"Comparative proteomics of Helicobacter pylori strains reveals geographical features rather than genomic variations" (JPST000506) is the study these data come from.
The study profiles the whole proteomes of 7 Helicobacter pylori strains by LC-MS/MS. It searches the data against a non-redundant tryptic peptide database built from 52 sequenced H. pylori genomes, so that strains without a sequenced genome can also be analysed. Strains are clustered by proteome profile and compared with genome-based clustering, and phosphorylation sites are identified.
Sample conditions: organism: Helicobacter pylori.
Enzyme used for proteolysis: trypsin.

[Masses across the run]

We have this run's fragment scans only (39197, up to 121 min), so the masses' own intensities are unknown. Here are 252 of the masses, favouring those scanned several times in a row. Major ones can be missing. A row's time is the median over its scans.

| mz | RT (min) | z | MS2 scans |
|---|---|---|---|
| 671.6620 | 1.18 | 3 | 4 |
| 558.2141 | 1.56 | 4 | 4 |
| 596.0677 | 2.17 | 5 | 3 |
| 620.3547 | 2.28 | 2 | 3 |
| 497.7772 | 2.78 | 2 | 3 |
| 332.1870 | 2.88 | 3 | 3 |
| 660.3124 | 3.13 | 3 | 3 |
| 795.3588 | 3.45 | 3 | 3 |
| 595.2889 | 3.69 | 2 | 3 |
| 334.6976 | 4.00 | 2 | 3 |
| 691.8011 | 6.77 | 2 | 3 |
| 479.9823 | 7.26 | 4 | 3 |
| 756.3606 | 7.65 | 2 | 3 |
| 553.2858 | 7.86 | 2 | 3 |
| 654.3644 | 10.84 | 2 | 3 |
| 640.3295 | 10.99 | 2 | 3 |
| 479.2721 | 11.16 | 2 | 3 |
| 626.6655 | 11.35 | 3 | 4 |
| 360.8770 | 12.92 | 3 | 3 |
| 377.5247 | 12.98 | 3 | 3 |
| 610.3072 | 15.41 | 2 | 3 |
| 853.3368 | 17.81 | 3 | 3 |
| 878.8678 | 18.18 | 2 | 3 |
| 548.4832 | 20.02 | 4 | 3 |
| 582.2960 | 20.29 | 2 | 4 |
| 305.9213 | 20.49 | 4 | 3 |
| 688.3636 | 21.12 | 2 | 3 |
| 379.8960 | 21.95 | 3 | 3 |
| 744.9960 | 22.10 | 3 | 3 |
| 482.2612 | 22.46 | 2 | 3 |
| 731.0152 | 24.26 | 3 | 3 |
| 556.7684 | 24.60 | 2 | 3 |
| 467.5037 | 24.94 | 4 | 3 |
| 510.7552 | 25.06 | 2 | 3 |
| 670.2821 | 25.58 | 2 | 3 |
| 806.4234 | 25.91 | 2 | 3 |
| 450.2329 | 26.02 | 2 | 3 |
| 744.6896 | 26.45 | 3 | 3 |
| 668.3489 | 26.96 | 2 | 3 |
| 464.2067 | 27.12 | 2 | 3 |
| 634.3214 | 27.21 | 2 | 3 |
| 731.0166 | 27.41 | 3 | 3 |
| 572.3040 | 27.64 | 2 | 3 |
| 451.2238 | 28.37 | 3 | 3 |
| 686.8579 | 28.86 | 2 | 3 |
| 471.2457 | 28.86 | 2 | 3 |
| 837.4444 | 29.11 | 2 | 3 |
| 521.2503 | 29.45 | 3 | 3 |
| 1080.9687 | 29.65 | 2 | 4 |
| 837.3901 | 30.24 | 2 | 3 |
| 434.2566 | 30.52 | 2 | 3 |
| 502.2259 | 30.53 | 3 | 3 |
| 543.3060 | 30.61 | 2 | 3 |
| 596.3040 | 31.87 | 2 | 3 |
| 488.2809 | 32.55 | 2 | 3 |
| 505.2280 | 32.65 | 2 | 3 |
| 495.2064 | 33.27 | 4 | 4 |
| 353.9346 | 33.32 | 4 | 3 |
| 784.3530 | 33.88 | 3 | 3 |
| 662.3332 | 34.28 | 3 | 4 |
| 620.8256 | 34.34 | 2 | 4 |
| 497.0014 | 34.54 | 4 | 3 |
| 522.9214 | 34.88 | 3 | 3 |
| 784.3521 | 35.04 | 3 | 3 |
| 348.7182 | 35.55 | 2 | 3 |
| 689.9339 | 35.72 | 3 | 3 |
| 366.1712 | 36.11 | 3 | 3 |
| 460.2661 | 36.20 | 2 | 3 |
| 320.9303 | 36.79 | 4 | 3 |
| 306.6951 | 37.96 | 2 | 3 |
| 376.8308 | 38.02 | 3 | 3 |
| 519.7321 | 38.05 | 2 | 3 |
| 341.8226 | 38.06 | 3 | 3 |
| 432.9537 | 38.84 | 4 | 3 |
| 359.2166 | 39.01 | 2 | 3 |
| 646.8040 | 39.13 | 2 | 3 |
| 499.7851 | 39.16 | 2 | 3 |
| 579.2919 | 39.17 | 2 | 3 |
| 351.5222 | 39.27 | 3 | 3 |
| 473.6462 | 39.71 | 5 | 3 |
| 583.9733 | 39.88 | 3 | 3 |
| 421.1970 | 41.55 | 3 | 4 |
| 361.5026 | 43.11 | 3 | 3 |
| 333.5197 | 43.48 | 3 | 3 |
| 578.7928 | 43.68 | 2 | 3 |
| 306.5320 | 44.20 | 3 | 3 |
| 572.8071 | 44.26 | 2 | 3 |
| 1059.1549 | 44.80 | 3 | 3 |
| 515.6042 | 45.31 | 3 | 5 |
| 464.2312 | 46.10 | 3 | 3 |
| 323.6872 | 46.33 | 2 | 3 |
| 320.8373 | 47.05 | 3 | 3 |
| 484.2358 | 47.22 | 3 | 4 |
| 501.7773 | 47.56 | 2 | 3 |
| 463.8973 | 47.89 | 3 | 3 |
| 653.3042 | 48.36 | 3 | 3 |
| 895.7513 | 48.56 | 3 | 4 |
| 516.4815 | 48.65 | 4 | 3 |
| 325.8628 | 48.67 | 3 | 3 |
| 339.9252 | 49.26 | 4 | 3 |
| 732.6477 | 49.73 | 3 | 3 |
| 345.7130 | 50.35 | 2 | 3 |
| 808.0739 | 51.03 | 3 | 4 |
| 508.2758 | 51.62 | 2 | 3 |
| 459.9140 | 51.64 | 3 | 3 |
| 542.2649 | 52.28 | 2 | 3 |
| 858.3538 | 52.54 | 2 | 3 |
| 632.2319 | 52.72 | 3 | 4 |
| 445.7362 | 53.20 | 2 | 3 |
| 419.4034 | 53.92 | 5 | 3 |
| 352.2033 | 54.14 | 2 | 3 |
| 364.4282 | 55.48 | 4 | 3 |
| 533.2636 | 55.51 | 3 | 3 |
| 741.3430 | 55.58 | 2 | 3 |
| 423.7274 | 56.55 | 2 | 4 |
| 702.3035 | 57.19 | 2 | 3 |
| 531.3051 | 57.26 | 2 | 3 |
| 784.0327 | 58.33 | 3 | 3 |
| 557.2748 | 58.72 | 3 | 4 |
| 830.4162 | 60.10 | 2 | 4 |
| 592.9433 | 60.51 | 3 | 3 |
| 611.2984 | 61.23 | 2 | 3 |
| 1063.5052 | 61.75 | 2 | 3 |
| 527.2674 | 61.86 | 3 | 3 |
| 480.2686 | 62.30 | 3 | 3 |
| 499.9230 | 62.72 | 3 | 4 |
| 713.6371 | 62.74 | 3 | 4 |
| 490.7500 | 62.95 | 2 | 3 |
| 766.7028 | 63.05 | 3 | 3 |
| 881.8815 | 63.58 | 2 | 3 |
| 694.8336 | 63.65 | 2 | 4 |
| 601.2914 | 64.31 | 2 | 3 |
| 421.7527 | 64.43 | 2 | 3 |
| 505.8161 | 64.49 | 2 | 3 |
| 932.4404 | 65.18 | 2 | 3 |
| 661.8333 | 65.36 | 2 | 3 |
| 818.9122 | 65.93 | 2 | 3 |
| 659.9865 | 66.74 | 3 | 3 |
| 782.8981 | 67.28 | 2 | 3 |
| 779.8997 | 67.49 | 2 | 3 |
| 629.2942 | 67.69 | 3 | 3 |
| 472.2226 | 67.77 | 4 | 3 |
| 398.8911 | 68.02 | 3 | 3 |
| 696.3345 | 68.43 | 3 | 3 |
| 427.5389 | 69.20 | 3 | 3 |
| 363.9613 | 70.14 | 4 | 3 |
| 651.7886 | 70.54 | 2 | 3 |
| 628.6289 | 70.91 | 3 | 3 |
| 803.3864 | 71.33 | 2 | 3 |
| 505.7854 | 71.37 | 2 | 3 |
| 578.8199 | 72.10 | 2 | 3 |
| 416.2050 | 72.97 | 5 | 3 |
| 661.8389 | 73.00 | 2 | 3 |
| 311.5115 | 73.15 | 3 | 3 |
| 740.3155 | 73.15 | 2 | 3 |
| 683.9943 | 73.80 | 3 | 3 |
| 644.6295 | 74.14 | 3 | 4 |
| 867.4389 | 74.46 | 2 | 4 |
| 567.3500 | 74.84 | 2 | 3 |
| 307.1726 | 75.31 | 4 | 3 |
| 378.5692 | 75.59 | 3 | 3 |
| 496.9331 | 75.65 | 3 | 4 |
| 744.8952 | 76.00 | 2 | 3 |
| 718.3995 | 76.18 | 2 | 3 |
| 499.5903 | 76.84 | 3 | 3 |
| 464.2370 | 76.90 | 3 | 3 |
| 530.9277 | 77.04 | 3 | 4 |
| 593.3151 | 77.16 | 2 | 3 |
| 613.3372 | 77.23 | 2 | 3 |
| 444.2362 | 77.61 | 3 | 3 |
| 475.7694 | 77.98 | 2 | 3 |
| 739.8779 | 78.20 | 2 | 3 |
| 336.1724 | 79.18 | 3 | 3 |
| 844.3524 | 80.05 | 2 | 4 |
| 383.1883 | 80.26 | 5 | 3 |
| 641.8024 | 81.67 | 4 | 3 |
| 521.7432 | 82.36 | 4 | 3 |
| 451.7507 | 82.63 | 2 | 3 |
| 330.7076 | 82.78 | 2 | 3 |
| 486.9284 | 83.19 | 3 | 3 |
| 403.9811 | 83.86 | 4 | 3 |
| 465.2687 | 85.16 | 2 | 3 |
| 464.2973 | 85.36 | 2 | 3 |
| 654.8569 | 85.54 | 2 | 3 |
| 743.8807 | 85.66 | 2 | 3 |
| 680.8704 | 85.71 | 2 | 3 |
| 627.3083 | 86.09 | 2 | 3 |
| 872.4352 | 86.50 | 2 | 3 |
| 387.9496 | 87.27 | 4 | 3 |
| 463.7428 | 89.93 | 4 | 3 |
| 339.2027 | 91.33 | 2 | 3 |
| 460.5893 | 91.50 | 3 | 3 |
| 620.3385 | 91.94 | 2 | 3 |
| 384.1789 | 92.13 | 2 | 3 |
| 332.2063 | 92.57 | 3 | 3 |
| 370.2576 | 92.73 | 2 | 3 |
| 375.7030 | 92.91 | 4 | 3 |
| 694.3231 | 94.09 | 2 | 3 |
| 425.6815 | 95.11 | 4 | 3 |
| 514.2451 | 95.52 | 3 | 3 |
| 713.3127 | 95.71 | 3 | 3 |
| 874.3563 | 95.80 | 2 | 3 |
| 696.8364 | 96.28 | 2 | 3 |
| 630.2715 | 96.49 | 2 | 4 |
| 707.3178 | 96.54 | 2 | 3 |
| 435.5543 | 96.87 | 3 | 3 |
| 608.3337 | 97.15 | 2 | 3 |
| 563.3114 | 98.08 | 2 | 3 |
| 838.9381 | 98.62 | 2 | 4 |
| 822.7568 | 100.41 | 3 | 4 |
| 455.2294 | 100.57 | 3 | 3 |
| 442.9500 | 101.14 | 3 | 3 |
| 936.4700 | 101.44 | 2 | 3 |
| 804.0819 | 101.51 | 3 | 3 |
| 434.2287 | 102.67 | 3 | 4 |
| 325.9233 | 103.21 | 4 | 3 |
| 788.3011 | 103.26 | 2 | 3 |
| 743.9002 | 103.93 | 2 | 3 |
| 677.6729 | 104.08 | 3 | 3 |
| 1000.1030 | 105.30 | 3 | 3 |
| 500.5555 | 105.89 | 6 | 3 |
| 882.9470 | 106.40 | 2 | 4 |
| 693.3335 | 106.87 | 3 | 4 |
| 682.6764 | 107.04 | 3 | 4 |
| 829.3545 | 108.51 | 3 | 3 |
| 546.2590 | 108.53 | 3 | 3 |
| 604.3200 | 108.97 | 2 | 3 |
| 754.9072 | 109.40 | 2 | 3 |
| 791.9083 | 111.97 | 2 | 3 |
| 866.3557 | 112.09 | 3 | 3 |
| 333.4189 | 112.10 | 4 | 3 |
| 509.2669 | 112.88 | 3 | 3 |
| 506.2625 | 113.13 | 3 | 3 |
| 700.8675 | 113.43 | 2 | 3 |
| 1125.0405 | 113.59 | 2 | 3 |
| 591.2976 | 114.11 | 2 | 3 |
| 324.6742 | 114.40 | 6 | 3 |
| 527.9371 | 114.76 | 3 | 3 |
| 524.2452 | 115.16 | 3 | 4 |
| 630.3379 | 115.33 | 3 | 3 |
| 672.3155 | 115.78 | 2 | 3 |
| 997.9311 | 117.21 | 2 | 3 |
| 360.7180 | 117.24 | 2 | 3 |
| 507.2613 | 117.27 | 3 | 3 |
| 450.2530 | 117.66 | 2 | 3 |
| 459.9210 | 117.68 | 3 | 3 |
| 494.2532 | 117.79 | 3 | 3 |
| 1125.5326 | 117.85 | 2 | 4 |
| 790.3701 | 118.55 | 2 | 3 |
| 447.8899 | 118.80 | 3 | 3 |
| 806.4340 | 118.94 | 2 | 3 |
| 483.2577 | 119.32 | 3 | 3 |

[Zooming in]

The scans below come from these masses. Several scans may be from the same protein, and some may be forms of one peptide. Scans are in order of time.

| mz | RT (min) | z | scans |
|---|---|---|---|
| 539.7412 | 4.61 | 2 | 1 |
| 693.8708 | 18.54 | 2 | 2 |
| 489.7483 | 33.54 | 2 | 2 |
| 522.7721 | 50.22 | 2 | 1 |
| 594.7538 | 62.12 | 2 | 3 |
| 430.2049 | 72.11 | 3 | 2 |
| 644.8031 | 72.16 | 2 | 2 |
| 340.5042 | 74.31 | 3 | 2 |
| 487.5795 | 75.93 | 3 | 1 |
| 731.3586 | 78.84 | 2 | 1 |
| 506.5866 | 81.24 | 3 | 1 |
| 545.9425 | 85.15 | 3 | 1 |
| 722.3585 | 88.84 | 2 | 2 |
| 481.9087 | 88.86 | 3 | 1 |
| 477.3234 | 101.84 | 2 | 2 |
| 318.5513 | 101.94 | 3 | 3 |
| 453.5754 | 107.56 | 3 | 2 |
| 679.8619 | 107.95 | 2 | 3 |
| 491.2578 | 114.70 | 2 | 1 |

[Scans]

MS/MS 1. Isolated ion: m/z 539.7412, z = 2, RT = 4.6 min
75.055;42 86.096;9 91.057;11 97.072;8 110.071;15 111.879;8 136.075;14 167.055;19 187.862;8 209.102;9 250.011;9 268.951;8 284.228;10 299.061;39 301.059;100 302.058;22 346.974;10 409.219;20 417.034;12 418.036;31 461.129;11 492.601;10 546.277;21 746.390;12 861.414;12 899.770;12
Matched peaks: y3 at 409.219, y4 at 546.277, y6 at 746.390, y7 at 861.414, immonium L/I at 86.096, immonium H at 110.071, immonium Y at 136.075
Best match: GC[Carbamidomethyl]DSLHAYR
Assignment confidence: 99%
Other possibilities: -
Source protein: Anthranilate synthase component 1 (trpE, O25869)

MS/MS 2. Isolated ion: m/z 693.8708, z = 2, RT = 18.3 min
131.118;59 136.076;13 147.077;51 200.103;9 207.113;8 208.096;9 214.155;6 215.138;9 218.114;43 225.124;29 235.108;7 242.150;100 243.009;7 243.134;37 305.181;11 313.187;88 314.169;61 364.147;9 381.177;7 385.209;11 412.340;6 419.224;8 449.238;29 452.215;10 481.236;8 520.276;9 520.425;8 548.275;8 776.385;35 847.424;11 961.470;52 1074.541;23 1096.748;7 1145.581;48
Matched peaks: y3 at 305.181, y4 at 419.224, y7 at 776.385, y8 at 847.424, y9 at 961.470, y9^2 at 481.236, y10 at 1074.541, y11 at 1145.581, b2 at 242.150, b3 at 313.187, b2-NH3 at 225.124, a2 at 214.155, int. QA at 200.103
Best match: IQALNATQQNSAK
Assignment confidence: 99%
Other possibilities: -
Source protein: a variant or close relative of Protein disulfide-isomerase DsbK (dsbK, A0A7K1NYD7)

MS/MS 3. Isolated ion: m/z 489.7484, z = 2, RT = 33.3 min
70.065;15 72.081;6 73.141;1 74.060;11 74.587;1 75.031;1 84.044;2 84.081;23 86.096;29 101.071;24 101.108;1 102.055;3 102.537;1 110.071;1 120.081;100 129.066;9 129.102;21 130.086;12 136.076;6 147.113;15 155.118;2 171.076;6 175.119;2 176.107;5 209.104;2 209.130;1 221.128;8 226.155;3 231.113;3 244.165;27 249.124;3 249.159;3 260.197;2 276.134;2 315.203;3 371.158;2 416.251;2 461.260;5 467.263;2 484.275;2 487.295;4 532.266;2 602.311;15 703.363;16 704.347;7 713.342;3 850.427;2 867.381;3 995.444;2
Matched peaks: y1 at 147.113, y2 at 244.165, y3 at 315.203, y4 at 416.251, y6 at 602.311, y7 at 703.363, y8 at 850.427, b2 at 129.066, b3 at 276.134, y1-H2O at 129.102, y1-NH3 at 130.086, y2-H2O at 226.155, a2 at 101.071, int. FT-CO at 221.128, int. FT-H2O at 231.113, int. FT at 249.124, immonium P at 70.065, immonium T at 74.060, immonium K-NH3 at 84.081, immonium K at 101.108, immonium F at 120.081
Best match: GAFTDATAPK
Assignment confidence: 99%
Other possibilities: -
Source protein: Transcriptional regulatory protein FlgR (flgR, O25408)

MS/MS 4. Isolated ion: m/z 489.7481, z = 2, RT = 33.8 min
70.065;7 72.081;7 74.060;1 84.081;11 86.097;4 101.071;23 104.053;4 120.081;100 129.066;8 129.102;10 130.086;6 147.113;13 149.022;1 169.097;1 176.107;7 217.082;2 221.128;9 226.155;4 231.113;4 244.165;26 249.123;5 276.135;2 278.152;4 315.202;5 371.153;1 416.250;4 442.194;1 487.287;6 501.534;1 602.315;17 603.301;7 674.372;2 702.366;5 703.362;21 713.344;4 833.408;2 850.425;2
The same precursor as scan 3. Shared peaks include scan 3's b3, y1, y2, y3, y4, y6, y7 and y8.
Matched peaks: y1 at 147.113, y2 at 244.165, y3 at 315.202, y4 at 416.250, y5 at 487.287, y6 at 602.315, y7 at 703.362, y8 at 850.425, b2 at 129.066, b3 at 276.135, y1-H2O at 129.102, y1-NH3 at 130.086, y2-H2O at 226.155, y8-NH3 at 833.408, a2 at 101.071, int. AP at 169.097, int. TD at 217.082, int. FT-CO at 221.128, int. FT-H2O at 231.113, int. FT at 249.123, immonium P at 70.065, immonium T at 74.060, immonium K-NH3 at 84.081, immonium F at 120.081
Best match: GAFTDATAPK
Assignment confidence: 99%
Other possibilities: -
Source protein: Transcriptional regulatory protein FlgR (flgR, O25408)

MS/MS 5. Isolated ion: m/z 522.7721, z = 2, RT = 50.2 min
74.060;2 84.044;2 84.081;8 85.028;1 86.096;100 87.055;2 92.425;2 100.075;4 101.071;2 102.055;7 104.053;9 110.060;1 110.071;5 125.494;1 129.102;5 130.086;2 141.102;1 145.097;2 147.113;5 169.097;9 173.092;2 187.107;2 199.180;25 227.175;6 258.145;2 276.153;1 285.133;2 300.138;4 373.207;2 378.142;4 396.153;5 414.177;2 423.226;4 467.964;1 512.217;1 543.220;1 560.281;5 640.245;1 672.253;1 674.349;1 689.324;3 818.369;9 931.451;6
Matched peaks: y1 at 147.113, y2 at 276.153, y3 at 423.226, y4 at 560.281, y5 at 689.324, y6 at 818.369, y7 at 931.451, b2 at 227.175, y1-H2O at 129.102, y1-NH3 at 130.086, y2-H2O at 258.145, a2 at 199.180, int. HF at 285.133, int. EEH-H2O at 378.142, int. EEH at 396.153, int. EHF at 414.177, int. EEHF at 543.220, immonium E-H2O at 84.044, immonium K-NH3 at 84.081, immonium L/I at 86.096, immonium E at 102.055, immonium H at 110.071
Best match: ILEEHFEK
Assignment confidence: 99%
Other possibilities: -
Source protein: SurA protein (B0X64_04930, A0A4Y4XKU2)

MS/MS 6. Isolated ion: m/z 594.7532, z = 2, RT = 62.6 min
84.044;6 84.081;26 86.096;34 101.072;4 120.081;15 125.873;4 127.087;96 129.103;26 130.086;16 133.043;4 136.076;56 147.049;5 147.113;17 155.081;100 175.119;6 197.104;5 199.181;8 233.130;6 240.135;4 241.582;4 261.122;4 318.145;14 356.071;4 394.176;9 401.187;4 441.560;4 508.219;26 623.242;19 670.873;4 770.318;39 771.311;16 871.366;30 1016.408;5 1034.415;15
Matched peaks: y1 at 147.113, y3 at 394.176, y4 at 508.219, y5 at 623.242, y6 at 770.318, y7 at 871.366, y8 at 1034.415, b2 at 155.081, b3 at 318.145, y1-H2O at 129.103, y1-NH3 at 130.086, y8-H2O at 1016.408, b4-H2O at 401.187, a2 at 127.087, int. PY-CO at 233.130, int. PY at 261.122, immonium K-NH3 at 84.081, immonium F at 120.081, immonium C(cam) at 133.043, immonium Y at 136.076
Best match: GPYTFN[Deamidated]NC[Carbamidomethyl]SK
Assignment confidence: 95%
Other possibilities: -
Source protein: Ni/Fe hydrogenase (BIZ48_03020, A0A1Q9J9Y9)

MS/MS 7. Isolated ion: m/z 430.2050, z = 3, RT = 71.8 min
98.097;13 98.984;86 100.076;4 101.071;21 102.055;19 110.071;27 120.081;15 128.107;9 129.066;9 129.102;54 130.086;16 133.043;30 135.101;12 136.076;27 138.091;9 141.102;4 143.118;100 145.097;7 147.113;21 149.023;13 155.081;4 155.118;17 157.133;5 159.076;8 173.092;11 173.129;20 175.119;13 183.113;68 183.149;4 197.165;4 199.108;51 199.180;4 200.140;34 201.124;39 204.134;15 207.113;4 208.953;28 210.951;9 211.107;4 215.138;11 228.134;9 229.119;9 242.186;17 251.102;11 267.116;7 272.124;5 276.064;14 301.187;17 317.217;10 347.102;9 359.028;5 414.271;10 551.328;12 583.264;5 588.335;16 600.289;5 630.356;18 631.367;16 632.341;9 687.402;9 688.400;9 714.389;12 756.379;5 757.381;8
Matched peaks: y1 at 147.113, y3 at 301.187, y4 at 414.271, y5 at 551.328, y6 at 714.389, b2 at 229.119, y1-H2O at 129.102, y1-NH3 at 130.086, b2-H2O at 211.107, a1 at 102.055, a2 at 201.124, immonium H at 110.071, immonium C(cam) at 133.043, immonium Y at 136.076
Best match: EVC[Carbamidomethyl]DAYHLGPK
Assignment confidence: 98%
Other possibilities: -
Source protein: Transcriptional regulatory protein FlgR (flgR, O25408)

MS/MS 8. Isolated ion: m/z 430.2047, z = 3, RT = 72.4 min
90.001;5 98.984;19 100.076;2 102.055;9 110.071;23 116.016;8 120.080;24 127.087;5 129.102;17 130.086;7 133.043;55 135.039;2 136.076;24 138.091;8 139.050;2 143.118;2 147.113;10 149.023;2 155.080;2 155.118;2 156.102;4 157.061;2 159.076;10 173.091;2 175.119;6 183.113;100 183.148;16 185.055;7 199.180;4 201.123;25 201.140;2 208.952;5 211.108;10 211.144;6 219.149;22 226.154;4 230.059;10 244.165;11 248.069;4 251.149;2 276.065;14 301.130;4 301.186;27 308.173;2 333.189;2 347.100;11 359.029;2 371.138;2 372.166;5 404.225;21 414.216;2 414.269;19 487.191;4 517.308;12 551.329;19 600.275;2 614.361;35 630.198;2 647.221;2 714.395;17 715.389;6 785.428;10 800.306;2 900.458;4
The same precursor as scan 7. Recurring here: that scan's y1, y3, y4, y5 and y6.
Matched peaks: y1 at 147.113, y2 at 244.165, y3 at 301.186, y4 at 414.269, y5 at 551.329, y6 at 714.395, y7 at 785.428, y8 at 900.458, y1-H2O at 129.102, y1-NH3 at 130.086, y2-H2O at 226.154, b2-H2O at 211.108, b3-H2O at 371.138, a1 at 102.055, a2 at 201.123, int. HLG at 308.173, int. C[Carbamidomethyl]DA at 347.100, int. AYH at 372.166, int. DAYH at 487.191, immonium H at 110.071, immonium C(cam) at 133.043, immonium Y at 136.076
Best match: EVC[Carbamidomethyl]DAYHLGPK
Assignment confidence: 99%
Other possibilities: -
Source protein: Transcriptional regulatory protein FlgR (flgR, O25408)

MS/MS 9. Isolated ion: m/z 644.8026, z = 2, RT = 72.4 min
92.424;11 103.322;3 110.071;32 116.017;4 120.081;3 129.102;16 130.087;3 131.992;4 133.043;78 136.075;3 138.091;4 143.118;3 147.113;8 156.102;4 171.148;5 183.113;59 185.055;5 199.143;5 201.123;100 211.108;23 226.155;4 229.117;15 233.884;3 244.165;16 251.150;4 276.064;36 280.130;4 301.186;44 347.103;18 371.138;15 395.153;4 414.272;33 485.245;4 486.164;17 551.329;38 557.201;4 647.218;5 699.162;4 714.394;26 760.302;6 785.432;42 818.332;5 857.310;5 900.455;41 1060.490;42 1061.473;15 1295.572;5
Same neutral mass as scan 8, at another charge and at about the same time. The peaks in common include scan 8's y1, y2, y3, y4, y5, y6, y7 and y8.
Matched peaks: y1 at 147.113, y2 at 244.165, y3 at 301.186, y4 at 414.272, y5 at 551.329, y6 at 714.394, y7 at 785.432, y8 at 900.455, y9 at 1060.490, b2 at 229.117, y1-H2O at 129.102, y1-NH3 at 130.087, y2-H2O at 226.155, b2-H2O at 211.108, b3-H2O at 371.138, b4-H2O at 486.164, b5-H2O at 557.201, a2 at 201.123, int. HL at 251.150, int. C[Carbamidomethyl]D at 276.064, int. C[Carbamidomethyl]DA at 347.103, immonium H at 110.071, immonium C(cam) at 133.043, immonium Y at 136.075
Best match: EVC[Carbamidomethyl]DAYHLGPK
Assignment confidence: 99%
Other possibilities: -
Source protein: Transcriptional regulatory protein FlgR (flgR, O25408)

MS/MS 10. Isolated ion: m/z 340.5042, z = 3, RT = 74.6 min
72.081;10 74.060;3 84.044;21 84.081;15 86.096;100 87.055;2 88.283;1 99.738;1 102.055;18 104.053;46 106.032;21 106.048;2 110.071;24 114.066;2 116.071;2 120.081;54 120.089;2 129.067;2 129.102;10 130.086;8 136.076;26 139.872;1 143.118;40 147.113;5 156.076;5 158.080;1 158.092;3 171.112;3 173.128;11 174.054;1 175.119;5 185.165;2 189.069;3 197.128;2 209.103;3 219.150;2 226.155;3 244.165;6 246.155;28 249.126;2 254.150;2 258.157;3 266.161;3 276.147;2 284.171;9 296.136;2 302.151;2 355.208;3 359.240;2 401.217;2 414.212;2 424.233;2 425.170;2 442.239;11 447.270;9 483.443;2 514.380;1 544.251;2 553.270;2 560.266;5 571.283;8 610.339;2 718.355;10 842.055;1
Matched peaks: y1 at 147.113, y1^2 at 74.060, y2 at 284.171, y3 at 355.208, y4 at 442.239, y5 at 571.283, y6 at 718.355, b2 at 189.069, b3 at 302.151, y1-H2O at 129.102, y1-NH3 at 130.086, y2-H2O at 266.161, y4-H2O at 424.233, y5-H2O at 553.270, int. GL-CO at 143.118, int. GL at 171.112, int. AH at 209.103, int. SAH at 296.136, immonium E-H2O at 84.044, immonium K-NH3 at 84.081, immonium L/I at 86.096, immonium E at 102.055, immonium M at 104.053, immonium H at 110.071, immonium F at 120.081
Best match: MGLFESAHK
Assignment confidence: 99%
Other possibilities: -
Source protein: a variant or close relative of Transcriptional regulatory protein FlgR (flgR, O25408)

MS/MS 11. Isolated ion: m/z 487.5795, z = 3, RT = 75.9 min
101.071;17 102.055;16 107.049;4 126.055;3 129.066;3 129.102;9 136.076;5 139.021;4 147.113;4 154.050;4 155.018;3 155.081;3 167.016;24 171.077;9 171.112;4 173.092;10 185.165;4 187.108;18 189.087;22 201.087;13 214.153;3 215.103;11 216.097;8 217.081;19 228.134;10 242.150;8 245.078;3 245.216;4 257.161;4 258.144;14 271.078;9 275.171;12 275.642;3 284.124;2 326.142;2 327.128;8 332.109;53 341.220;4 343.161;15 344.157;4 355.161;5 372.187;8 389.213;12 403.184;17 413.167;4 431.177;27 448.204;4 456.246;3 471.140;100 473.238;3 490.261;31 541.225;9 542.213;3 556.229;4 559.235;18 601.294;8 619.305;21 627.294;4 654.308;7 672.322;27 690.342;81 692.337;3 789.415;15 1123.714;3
Matched peaks: y1 at 147.113, y2 at 275.171, y3 at 389.213, y4 at 490.261, y5 at 619.305, y6 at 690.342, y7 at 789.415, b2 at 217.081, b3 at 332.109, b4 at 431.177, b5 at 559.235, b6 at 672.322, y1-H2O at 129.102, y2-H2O at 257.161, y2-NH3 at 258.144, y3-NH3 at 372.187, y4-NH3 at 473.238, y5-H2O at 601.294, b4-H2O at 413.167, b5-H2O at 541.225, b5-NH3 at 542.213, b6-H2O at 654.308, a2 at 189.087, a4 at 403.184, int. VA at 171.112, int. AE-CO at 173.092, int. DV-CO at 187.108, int. AE at 201.087, int. QL-CO at 214.153, int. DV at 215.103, int. TN at 216.097, int. VQ at 228.134, int. QL at 242.150, int. ED at 245.078, int. VQL at 341.220, int. DVQ at 343.161, int. TNQ at 344.157, int. DVQL at 456.246, immonium Q at 101.071, immonium E at 102.055
Best match: SEDVQLVAETNQK
Assignment confidence: 99%
Other possibilities: -
Source protein: a variant or close relative of Protein disulfide-isomerase DsbK (dsbK, A0A7K1NYD7)

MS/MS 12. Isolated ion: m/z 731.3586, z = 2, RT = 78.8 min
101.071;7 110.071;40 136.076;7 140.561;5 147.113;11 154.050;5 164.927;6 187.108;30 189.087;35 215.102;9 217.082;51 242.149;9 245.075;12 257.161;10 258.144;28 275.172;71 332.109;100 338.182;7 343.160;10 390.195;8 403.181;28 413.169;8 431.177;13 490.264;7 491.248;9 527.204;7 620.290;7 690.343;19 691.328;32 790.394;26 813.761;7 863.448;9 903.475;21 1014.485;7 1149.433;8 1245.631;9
Compared with scan 11, the neutral mass is about 0.99 Da heavier. Shared peaks include that scan's b2, b3, b4, y1 and y2. Moved by the same mass: that scan's y3 to 390.195, y4 to 491.248, y5 to 620.290, y6 to 691.328, y7 to 790.394.
Matched peaks: y1 at 147.113, y2 at 275.172, y3 at 390.195, y4 at 491.248, y5 at 620.290, y6 at 691.328, y7 at 790.394, y8 at 903.475, y11 at 1245.631, b2 at 217.082, b3 at 332.109, b4 at 431.177, y2-H2O at 257.161, y2-NH3 at 258.144, b4-H2O at 413.169, a2 at 189.087, a4 at 403.181, int. DV-CO at 187.108, int. DV at 215.102, int. QL at 242.149, int. ED at 245.075, int. DVQ at 343.160, immonium Q at 101.071
Best match: SEDVQLVAETN[Deamidated]QK
Assignment confidence: 99%
Other possibilities: -
Source protein: a variant or close relative of Protein disulfide-isomerase DsbK (dsbK, A0A7K1NYD7)

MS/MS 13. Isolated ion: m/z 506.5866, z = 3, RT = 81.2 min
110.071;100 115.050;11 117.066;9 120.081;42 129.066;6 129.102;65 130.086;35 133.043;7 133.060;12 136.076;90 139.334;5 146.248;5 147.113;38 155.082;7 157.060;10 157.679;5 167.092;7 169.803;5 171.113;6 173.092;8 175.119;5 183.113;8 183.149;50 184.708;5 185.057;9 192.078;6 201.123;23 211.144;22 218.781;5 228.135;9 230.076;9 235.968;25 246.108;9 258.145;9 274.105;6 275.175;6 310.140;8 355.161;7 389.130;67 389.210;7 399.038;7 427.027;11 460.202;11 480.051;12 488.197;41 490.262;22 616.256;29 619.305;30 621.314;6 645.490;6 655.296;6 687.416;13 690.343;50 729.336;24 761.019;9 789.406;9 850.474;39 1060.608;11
Compared with scan 11, the neutral mass is about 57.02 Da heavier. The peaks in common include scan 11's y1, y2, y3, y4, y5, y6 and y7. Moved by the same mass: scan 11's b2 to 274.105, b3 to 389.130, b4 to 488.197, b5 to 616.256, b6 to 729.336.
Matched peaks: y1 at 147.113, y2 at 275.175, y3 at 389.210, y4 at 490.262, y5 at 619.305, y6 at 690.343, y7 at 789.406, b2 at 274.105, b3 at 389.130, b4 at 488.197, b5 at 616.256, b6 at 729.336, y1-H2O at 129.102, y1-NH3 at 130.086, y2-NH3 at 258.145, a1 at 117.066, a2 at 246.108, a4 at 460.202
Best match: [Carbamidomethyl]-SEDVQLVAETNQK
Assignment confidence: 75%
Other possibilities: -
Source protein: a variant or close relative of Protein disulfide-isomerase DsbK (dsbK, A0A7K1NYD7), if the peptide is right

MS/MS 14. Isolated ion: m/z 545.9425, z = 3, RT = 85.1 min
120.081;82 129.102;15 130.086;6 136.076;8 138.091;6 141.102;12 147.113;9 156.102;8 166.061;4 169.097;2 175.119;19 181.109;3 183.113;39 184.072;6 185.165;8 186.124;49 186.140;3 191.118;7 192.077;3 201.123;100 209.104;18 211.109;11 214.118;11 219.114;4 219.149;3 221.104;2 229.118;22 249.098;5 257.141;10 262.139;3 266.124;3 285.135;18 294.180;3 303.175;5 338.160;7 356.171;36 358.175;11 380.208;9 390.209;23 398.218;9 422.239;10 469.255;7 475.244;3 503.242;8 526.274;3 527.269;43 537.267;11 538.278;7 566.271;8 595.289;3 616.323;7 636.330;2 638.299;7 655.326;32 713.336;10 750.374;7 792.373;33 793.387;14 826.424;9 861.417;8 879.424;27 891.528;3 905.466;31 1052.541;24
Matched peaks: y1 at 175.119, y2 at 303.175, y3 at 390.209, y4 at 527.269, y5 at 655.326, y6 at 792.373, y7 at 905.466, y8 at 1052.541, b2 at 229.118, y5-NH3 at 638.299, b2-H2O at 211.109, b3-H2O at 358.175, b5-H2O at 566.271, b6-H2O at 713.336, b7-H2O at 826.424, a2 at 201.123, int. AH-CO at 181.109, int. FA-CO at 191.118, int. AH at 209.104, int. FA at 219.114, int. HF-CO at 257.141, int. HQ at 266.124, int. HF at 285.135, int. FAH at 356.171, int. HFI at 398.218, int. AHFI at 469.255, int. FAHF at 503.242, int. FIHQ at 526.274, immonium F at 120.081
Best match: EVFAHFIHQHSQR
Assignment confidence: 99%
Other possibilities: -
Source protein: Transcriptional regulatory protein FlgR (flgR, O25408)

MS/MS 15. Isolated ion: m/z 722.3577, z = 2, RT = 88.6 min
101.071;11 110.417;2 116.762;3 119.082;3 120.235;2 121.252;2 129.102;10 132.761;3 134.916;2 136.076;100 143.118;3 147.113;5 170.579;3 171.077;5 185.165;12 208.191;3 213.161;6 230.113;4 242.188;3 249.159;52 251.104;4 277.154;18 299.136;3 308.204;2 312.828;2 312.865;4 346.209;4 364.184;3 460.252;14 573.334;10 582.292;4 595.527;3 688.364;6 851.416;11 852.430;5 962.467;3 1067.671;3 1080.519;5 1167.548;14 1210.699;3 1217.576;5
Matched peaks: y1 at 147.113, y3 at 346.209, y4 at 460.252, y5 at 573.334, y6 at 688.364, y7 at 851.416, y9 at 1080.519, y10 at 1167.548, b2 at 277.154, b3 at 364.184, y1-H2O at 129.102, y8-NH3 at 962.467, a2 at 249.159, int. TQ at 230.113, int. YS at 251.104, immonium Q at 101.071, immonium Y at 136.076
Best match: IYSTQYDINAQK
Assignment confidence: 99%
Other possibilities: -
Source protein: Protein disulfide-isomerase DsbK (dsbK, A0A7K1NYD7)

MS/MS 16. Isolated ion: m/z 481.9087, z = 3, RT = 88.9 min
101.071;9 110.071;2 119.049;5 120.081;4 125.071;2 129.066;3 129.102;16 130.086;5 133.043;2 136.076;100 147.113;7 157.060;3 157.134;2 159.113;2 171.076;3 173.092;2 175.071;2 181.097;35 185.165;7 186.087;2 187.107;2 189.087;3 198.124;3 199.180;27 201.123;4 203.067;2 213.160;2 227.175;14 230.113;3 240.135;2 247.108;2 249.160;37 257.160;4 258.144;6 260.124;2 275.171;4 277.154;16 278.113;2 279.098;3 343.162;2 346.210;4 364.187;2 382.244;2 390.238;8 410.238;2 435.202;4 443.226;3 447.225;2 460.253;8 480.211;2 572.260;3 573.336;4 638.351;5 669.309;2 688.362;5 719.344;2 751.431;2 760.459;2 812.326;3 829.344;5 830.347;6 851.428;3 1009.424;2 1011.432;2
The same neutral mass as scan 15, at another charge and at about the same time. The peaks in common include scan 15's b2, b3, y1, y3, y4, y5, y6 and y7.
Matched peaks: y1 at 147.113, y2 at 275.171, y3 at 346.210, y4 at 460.253, y5 at 573.336, y6 at 688.362, y7 at 851.428, b2 at 277.154, b3 at 364.187, y1-H2O at 129.102, y1-NH3 at 130.086, y2-H2O at 257.160, y2-NH3 at 258.144, y4-NH3 at 443.226, b4-H2O at 447.225, a2 at 249.160, int. ST-H2O at 171.076, int. NA at 186.087, int. ST at 189.087, int. TQ at 230.113, int. YD at 279.098, int. DIN at 343.162, int. YSTQ at 480.211, immonium Q at 101.071, immonium Y at 136.076
Best match: IYSTQYDINAQK
Assignment confidence: 99%
Other possibilities: -
Source protein: Protein disulfide-isomerase DsbK (dsbK, A0A7K1NYD7)

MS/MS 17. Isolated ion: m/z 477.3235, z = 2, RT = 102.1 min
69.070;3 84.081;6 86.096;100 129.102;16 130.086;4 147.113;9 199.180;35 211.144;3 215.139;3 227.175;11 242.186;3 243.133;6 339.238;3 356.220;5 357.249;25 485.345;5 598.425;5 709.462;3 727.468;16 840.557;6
Matched peaks: y1 at 147.113, y3 at 357.249, y4 at 485.345, y5 at 598.425, y6 at 727.468, y7 at 840.557, b2 at 227.175, b3 at 356.220, y1-H2O at 129.102, y1-NH3 at 130.086, y2-H2O at 242.186, y3-H2O at 339.238, y6-H2O at 709.462, a2 at 199.180, int. PL at 211.144, int. LE-CO at 215.139, int. LE at 243.133, immonium K-NH3 at 84.081, immonium L/I at 86.096
Best match: ILEIKPLK
Assignment confidence: 99%
Other possibilities: -
Source protein: Protein disulfide-isomerase DsbK (dsbK, A0A7K1NYD7)

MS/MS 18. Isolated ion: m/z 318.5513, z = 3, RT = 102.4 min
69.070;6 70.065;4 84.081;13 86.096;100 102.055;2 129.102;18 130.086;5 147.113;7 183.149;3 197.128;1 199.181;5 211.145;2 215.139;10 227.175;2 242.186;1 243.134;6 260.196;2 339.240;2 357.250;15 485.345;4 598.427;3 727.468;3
The same neutral mass as scan 17, at another charge and at about the same time. Shared peaks include that scan's b2, y1, y3, y4, y5 and y6.
Matched peaks: y1 at 147.113, y2 at 260.196, y3 at 357.250, y4 at 485.345, y5 at 598.427, y6 at 727.468, b2 at 227.175, y1-H2O at 129.102, y1-NH3 at 130.086, y2-H2O at 242.186, y3-H2O at 339.240, a2 at 199.181, int. PL-CO at 183.149, int. PL at 211.145, int. LE-CO at 215.139, int. LE at 243.134, immonium P at 70.065, immonium K-NH3 at 84.081, immonium L/I at 86.096, immonium E at 102.055
Best match: ILEIKPLK
Assignment confidence: 99%
Other possibilities: -
Source protein: Protein disulfide-isomerase DsbK (dsbK, A0A7K1NYD7)

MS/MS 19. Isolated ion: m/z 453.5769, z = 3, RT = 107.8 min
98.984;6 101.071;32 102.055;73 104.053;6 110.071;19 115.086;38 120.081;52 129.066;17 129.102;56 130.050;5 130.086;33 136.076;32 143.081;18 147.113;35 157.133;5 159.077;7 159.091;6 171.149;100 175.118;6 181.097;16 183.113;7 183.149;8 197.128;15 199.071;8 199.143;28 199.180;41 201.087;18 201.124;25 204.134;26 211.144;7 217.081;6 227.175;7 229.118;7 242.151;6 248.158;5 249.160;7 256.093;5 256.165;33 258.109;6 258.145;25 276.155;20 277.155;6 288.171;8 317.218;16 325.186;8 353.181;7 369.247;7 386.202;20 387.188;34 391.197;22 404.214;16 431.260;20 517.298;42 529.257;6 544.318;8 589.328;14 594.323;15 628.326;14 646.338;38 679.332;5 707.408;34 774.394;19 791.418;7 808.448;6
Matched peaks: y1 at 147.113, y2 at 276.155, y3 at 404.214, y4 at 517.298, y5 at 646.338, y7 at 774.394, b2 at 143.081, b3 at 256.165, b4 at 369.247, y1-H2O at 129.102, y1-NH3 at 130.086, y2-H2O at 258.145, y3-H2O at 386.202, y3-NH3 at 387.188, y5-H2O at 628.326, a2 at 115.086, int. EGA at 258.109, immonium Q at 101.071, immonium E at 102.055
Best match: AAILSEGAEIQEK
Assignment confidence: 99%
Other possibilities: -
Source protein: a variant or close relative of Transcriptional regulatory protein FlgR (flgR, O25408)

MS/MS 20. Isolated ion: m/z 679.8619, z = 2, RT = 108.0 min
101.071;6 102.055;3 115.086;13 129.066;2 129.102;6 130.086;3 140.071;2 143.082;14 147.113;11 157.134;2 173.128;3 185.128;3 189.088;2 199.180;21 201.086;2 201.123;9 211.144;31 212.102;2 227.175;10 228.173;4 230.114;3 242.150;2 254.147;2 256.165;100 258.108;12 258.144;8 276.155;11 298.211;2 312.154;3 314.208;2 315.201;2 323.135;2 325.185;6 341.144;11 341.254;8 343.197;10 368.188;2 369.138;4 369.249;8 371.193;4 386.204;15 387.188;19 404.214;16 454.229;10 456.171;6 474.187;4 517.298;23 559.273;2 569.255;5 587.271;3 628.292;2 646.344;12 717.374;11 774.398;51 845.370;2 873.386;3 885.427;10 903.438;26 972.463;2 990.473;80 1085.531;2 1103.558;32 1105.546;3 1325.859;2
Same neutral mass as scan 19, in a different charge state and at about the same time. Shared peaks include scan 19's b3, b4, y1, y2, y3, y4, y5 and y7.
Matched peaks: y1 at 147.113, y2 at 276.155, y3 at 404.214, y4 at 517.298, y5 at 646.344, y6 at 717.374, y7 at 774.398, y8 at 903.438, y9 at 990.473, y10 at 1103.558, b2 at 143.082, b3 at 256.165, b4 at 369.249, y1-H2O at 129.102, y1-NH3 at 130.086, y2-H2O at 258.144, y3-H2O at 386.204, y3-NH3 at 387.188, y8-H2O at 885.427, y9-H2O at 972.463, a2 at 115.086, a3 at 228.173, a4 at 341.254, int. GA at 129.066, int. AI-CO at 157.134, int. LS-CO at 173.128, int. AI at 185.128, int. IL-CO at 199.180, int. AE at 201.086, int. LS at 201.123, int. IL at 227.175, int. QE-CO at 230.114, int. IQ at 242.150, int. QE at 258.108, int. AIL at 298.211, int. ILS at 314.208, int. EIQ at 371.193, immonium Q at 101.071, immonium E at 102.055
Best match: AAILSEGAEIQEK
Assignment confidence: 99%
Other possibilities: -
Source protein: a variant or close relative of Transcriptional regulatory protein FlgR (flgR, O25408)

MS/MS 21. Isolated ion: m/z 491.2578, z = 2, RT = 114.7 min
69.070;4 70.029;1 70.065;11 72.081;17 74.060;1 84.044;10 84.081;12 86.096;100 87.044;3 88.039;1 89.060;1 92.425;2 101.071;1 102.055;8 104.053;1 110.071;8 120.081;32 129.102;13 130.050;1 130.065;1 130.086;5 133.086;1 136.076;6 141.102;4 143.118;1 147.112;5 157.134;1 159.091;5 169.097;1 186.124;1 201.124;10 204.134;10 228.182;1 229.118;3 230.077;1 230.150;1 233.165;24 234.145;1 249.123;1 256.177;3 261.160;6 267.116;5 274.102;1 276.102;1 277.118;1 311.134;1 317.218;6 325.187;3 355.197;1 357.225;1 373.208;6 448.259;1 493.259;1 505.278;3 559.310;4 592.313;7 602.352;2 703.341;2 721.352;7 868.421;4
Matched peaks: y1 at 147.112, y3 at 448.259, y4 at 505.278, y5 at 592.313, y6 at 721.352, y7 at 868.421, b2 at 261.160, y1-H2O at 129.102, y1-NH3 at 130.086, y6-H2O at 703.341, a2 at 233.165, int. FE-CO at 249.123, int. ESG at 274.102, int. FE at 277.118, immonium E-H2O at 84.044, immonium K-NH3 at 84.081, immonium L/I at 86.096, immonium E at 102.055, immonium M at 104.053, immonium F at 120.081
Best match: IFESGM[Carbamidomethyl]IK
Assignment confidence: 40%
Other possibilities: -
Source protein: Protein disulfide-isomerase DsbK (dsbK, A0A7K1NYD7), if the peptide is right

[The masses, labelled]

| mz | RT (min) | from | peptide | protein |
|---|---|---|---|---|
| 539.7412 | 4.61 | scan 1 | GC[Carbamidomethyl]DSLHAYR | trpE |
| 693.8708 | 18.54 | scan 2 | IQALNATQQNSAK | a variant or close relative of dsbK |
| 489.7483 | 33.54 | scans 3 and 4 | GAFTDATAPK | flgR |
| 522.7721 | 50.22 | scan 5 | ILEEHFEK | SurA protein (A0A4Y4XKU2) |
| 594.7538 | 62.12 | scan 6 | GPYTFN[Deamidated]NC[Carbamidomethyl]SK | Ni/Fe hydrogenase (A0A1Q9J9Y9) |
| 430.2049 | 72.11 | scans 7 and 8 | EVC[Carbamidomethyl]DAYHLGPK | flgR |
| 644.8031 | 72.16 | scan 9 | EVC[Carbamidomethyl]DAYHLGPK | flgR |
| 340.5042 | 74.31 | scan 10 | MGLFESAHK | a variant or close relative of flgR |
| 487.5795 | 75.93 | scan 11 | SEDVQLVAETNQK | a variant or close relative of dsbK |
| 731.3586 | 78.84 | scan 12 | SEDVQLVAETN[Deamidated]QK | a variant or close relative of dsbK |
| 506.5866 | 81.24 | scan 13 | [Carbamidomethyl]-SEDVQLVAETNQK (uncertain) | a variant or close relative of dsbK, if the peptide is right |
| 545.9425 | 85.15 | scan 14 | EVFAHFIHQHSQR | flgR |
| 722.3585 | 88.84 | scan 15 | IYSTQYDINAQK | dsbK |
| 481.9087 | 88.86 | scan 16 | IYSTQYDINAQK | dsbK |
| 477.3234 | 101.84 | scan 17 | ILEIKPLK | dsbK |
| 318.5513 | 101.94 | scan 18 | ILEIKPLK | dsbK |
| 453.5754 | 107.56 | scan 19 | AAILSEGAEIQEK | a variant or close relative of flgR |
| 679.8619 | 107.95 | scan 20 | AAILSEGAEIQEK | a variant or close relative of flgR |
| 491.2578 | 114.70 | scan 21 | IFESGM[Carbamidomethyl]IK (only a guess) | dsbK, if the peptide is right |

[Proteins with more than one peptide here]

- Scans 2, 11, 12, 15, 16, 17 and 18: 4 peptides of Protein disulfide-isomerase DsbK (dsbK, A0A7K1NYD7) or of its close relatives. Scans 13 and 21 may belong here too.
- Scans 3, 4, 7, 8, 9, 10, 14, 19 and 20: 5 peptides of Transcriptional regulatory protein FlgR (flgR, O25408) or of its close relatives.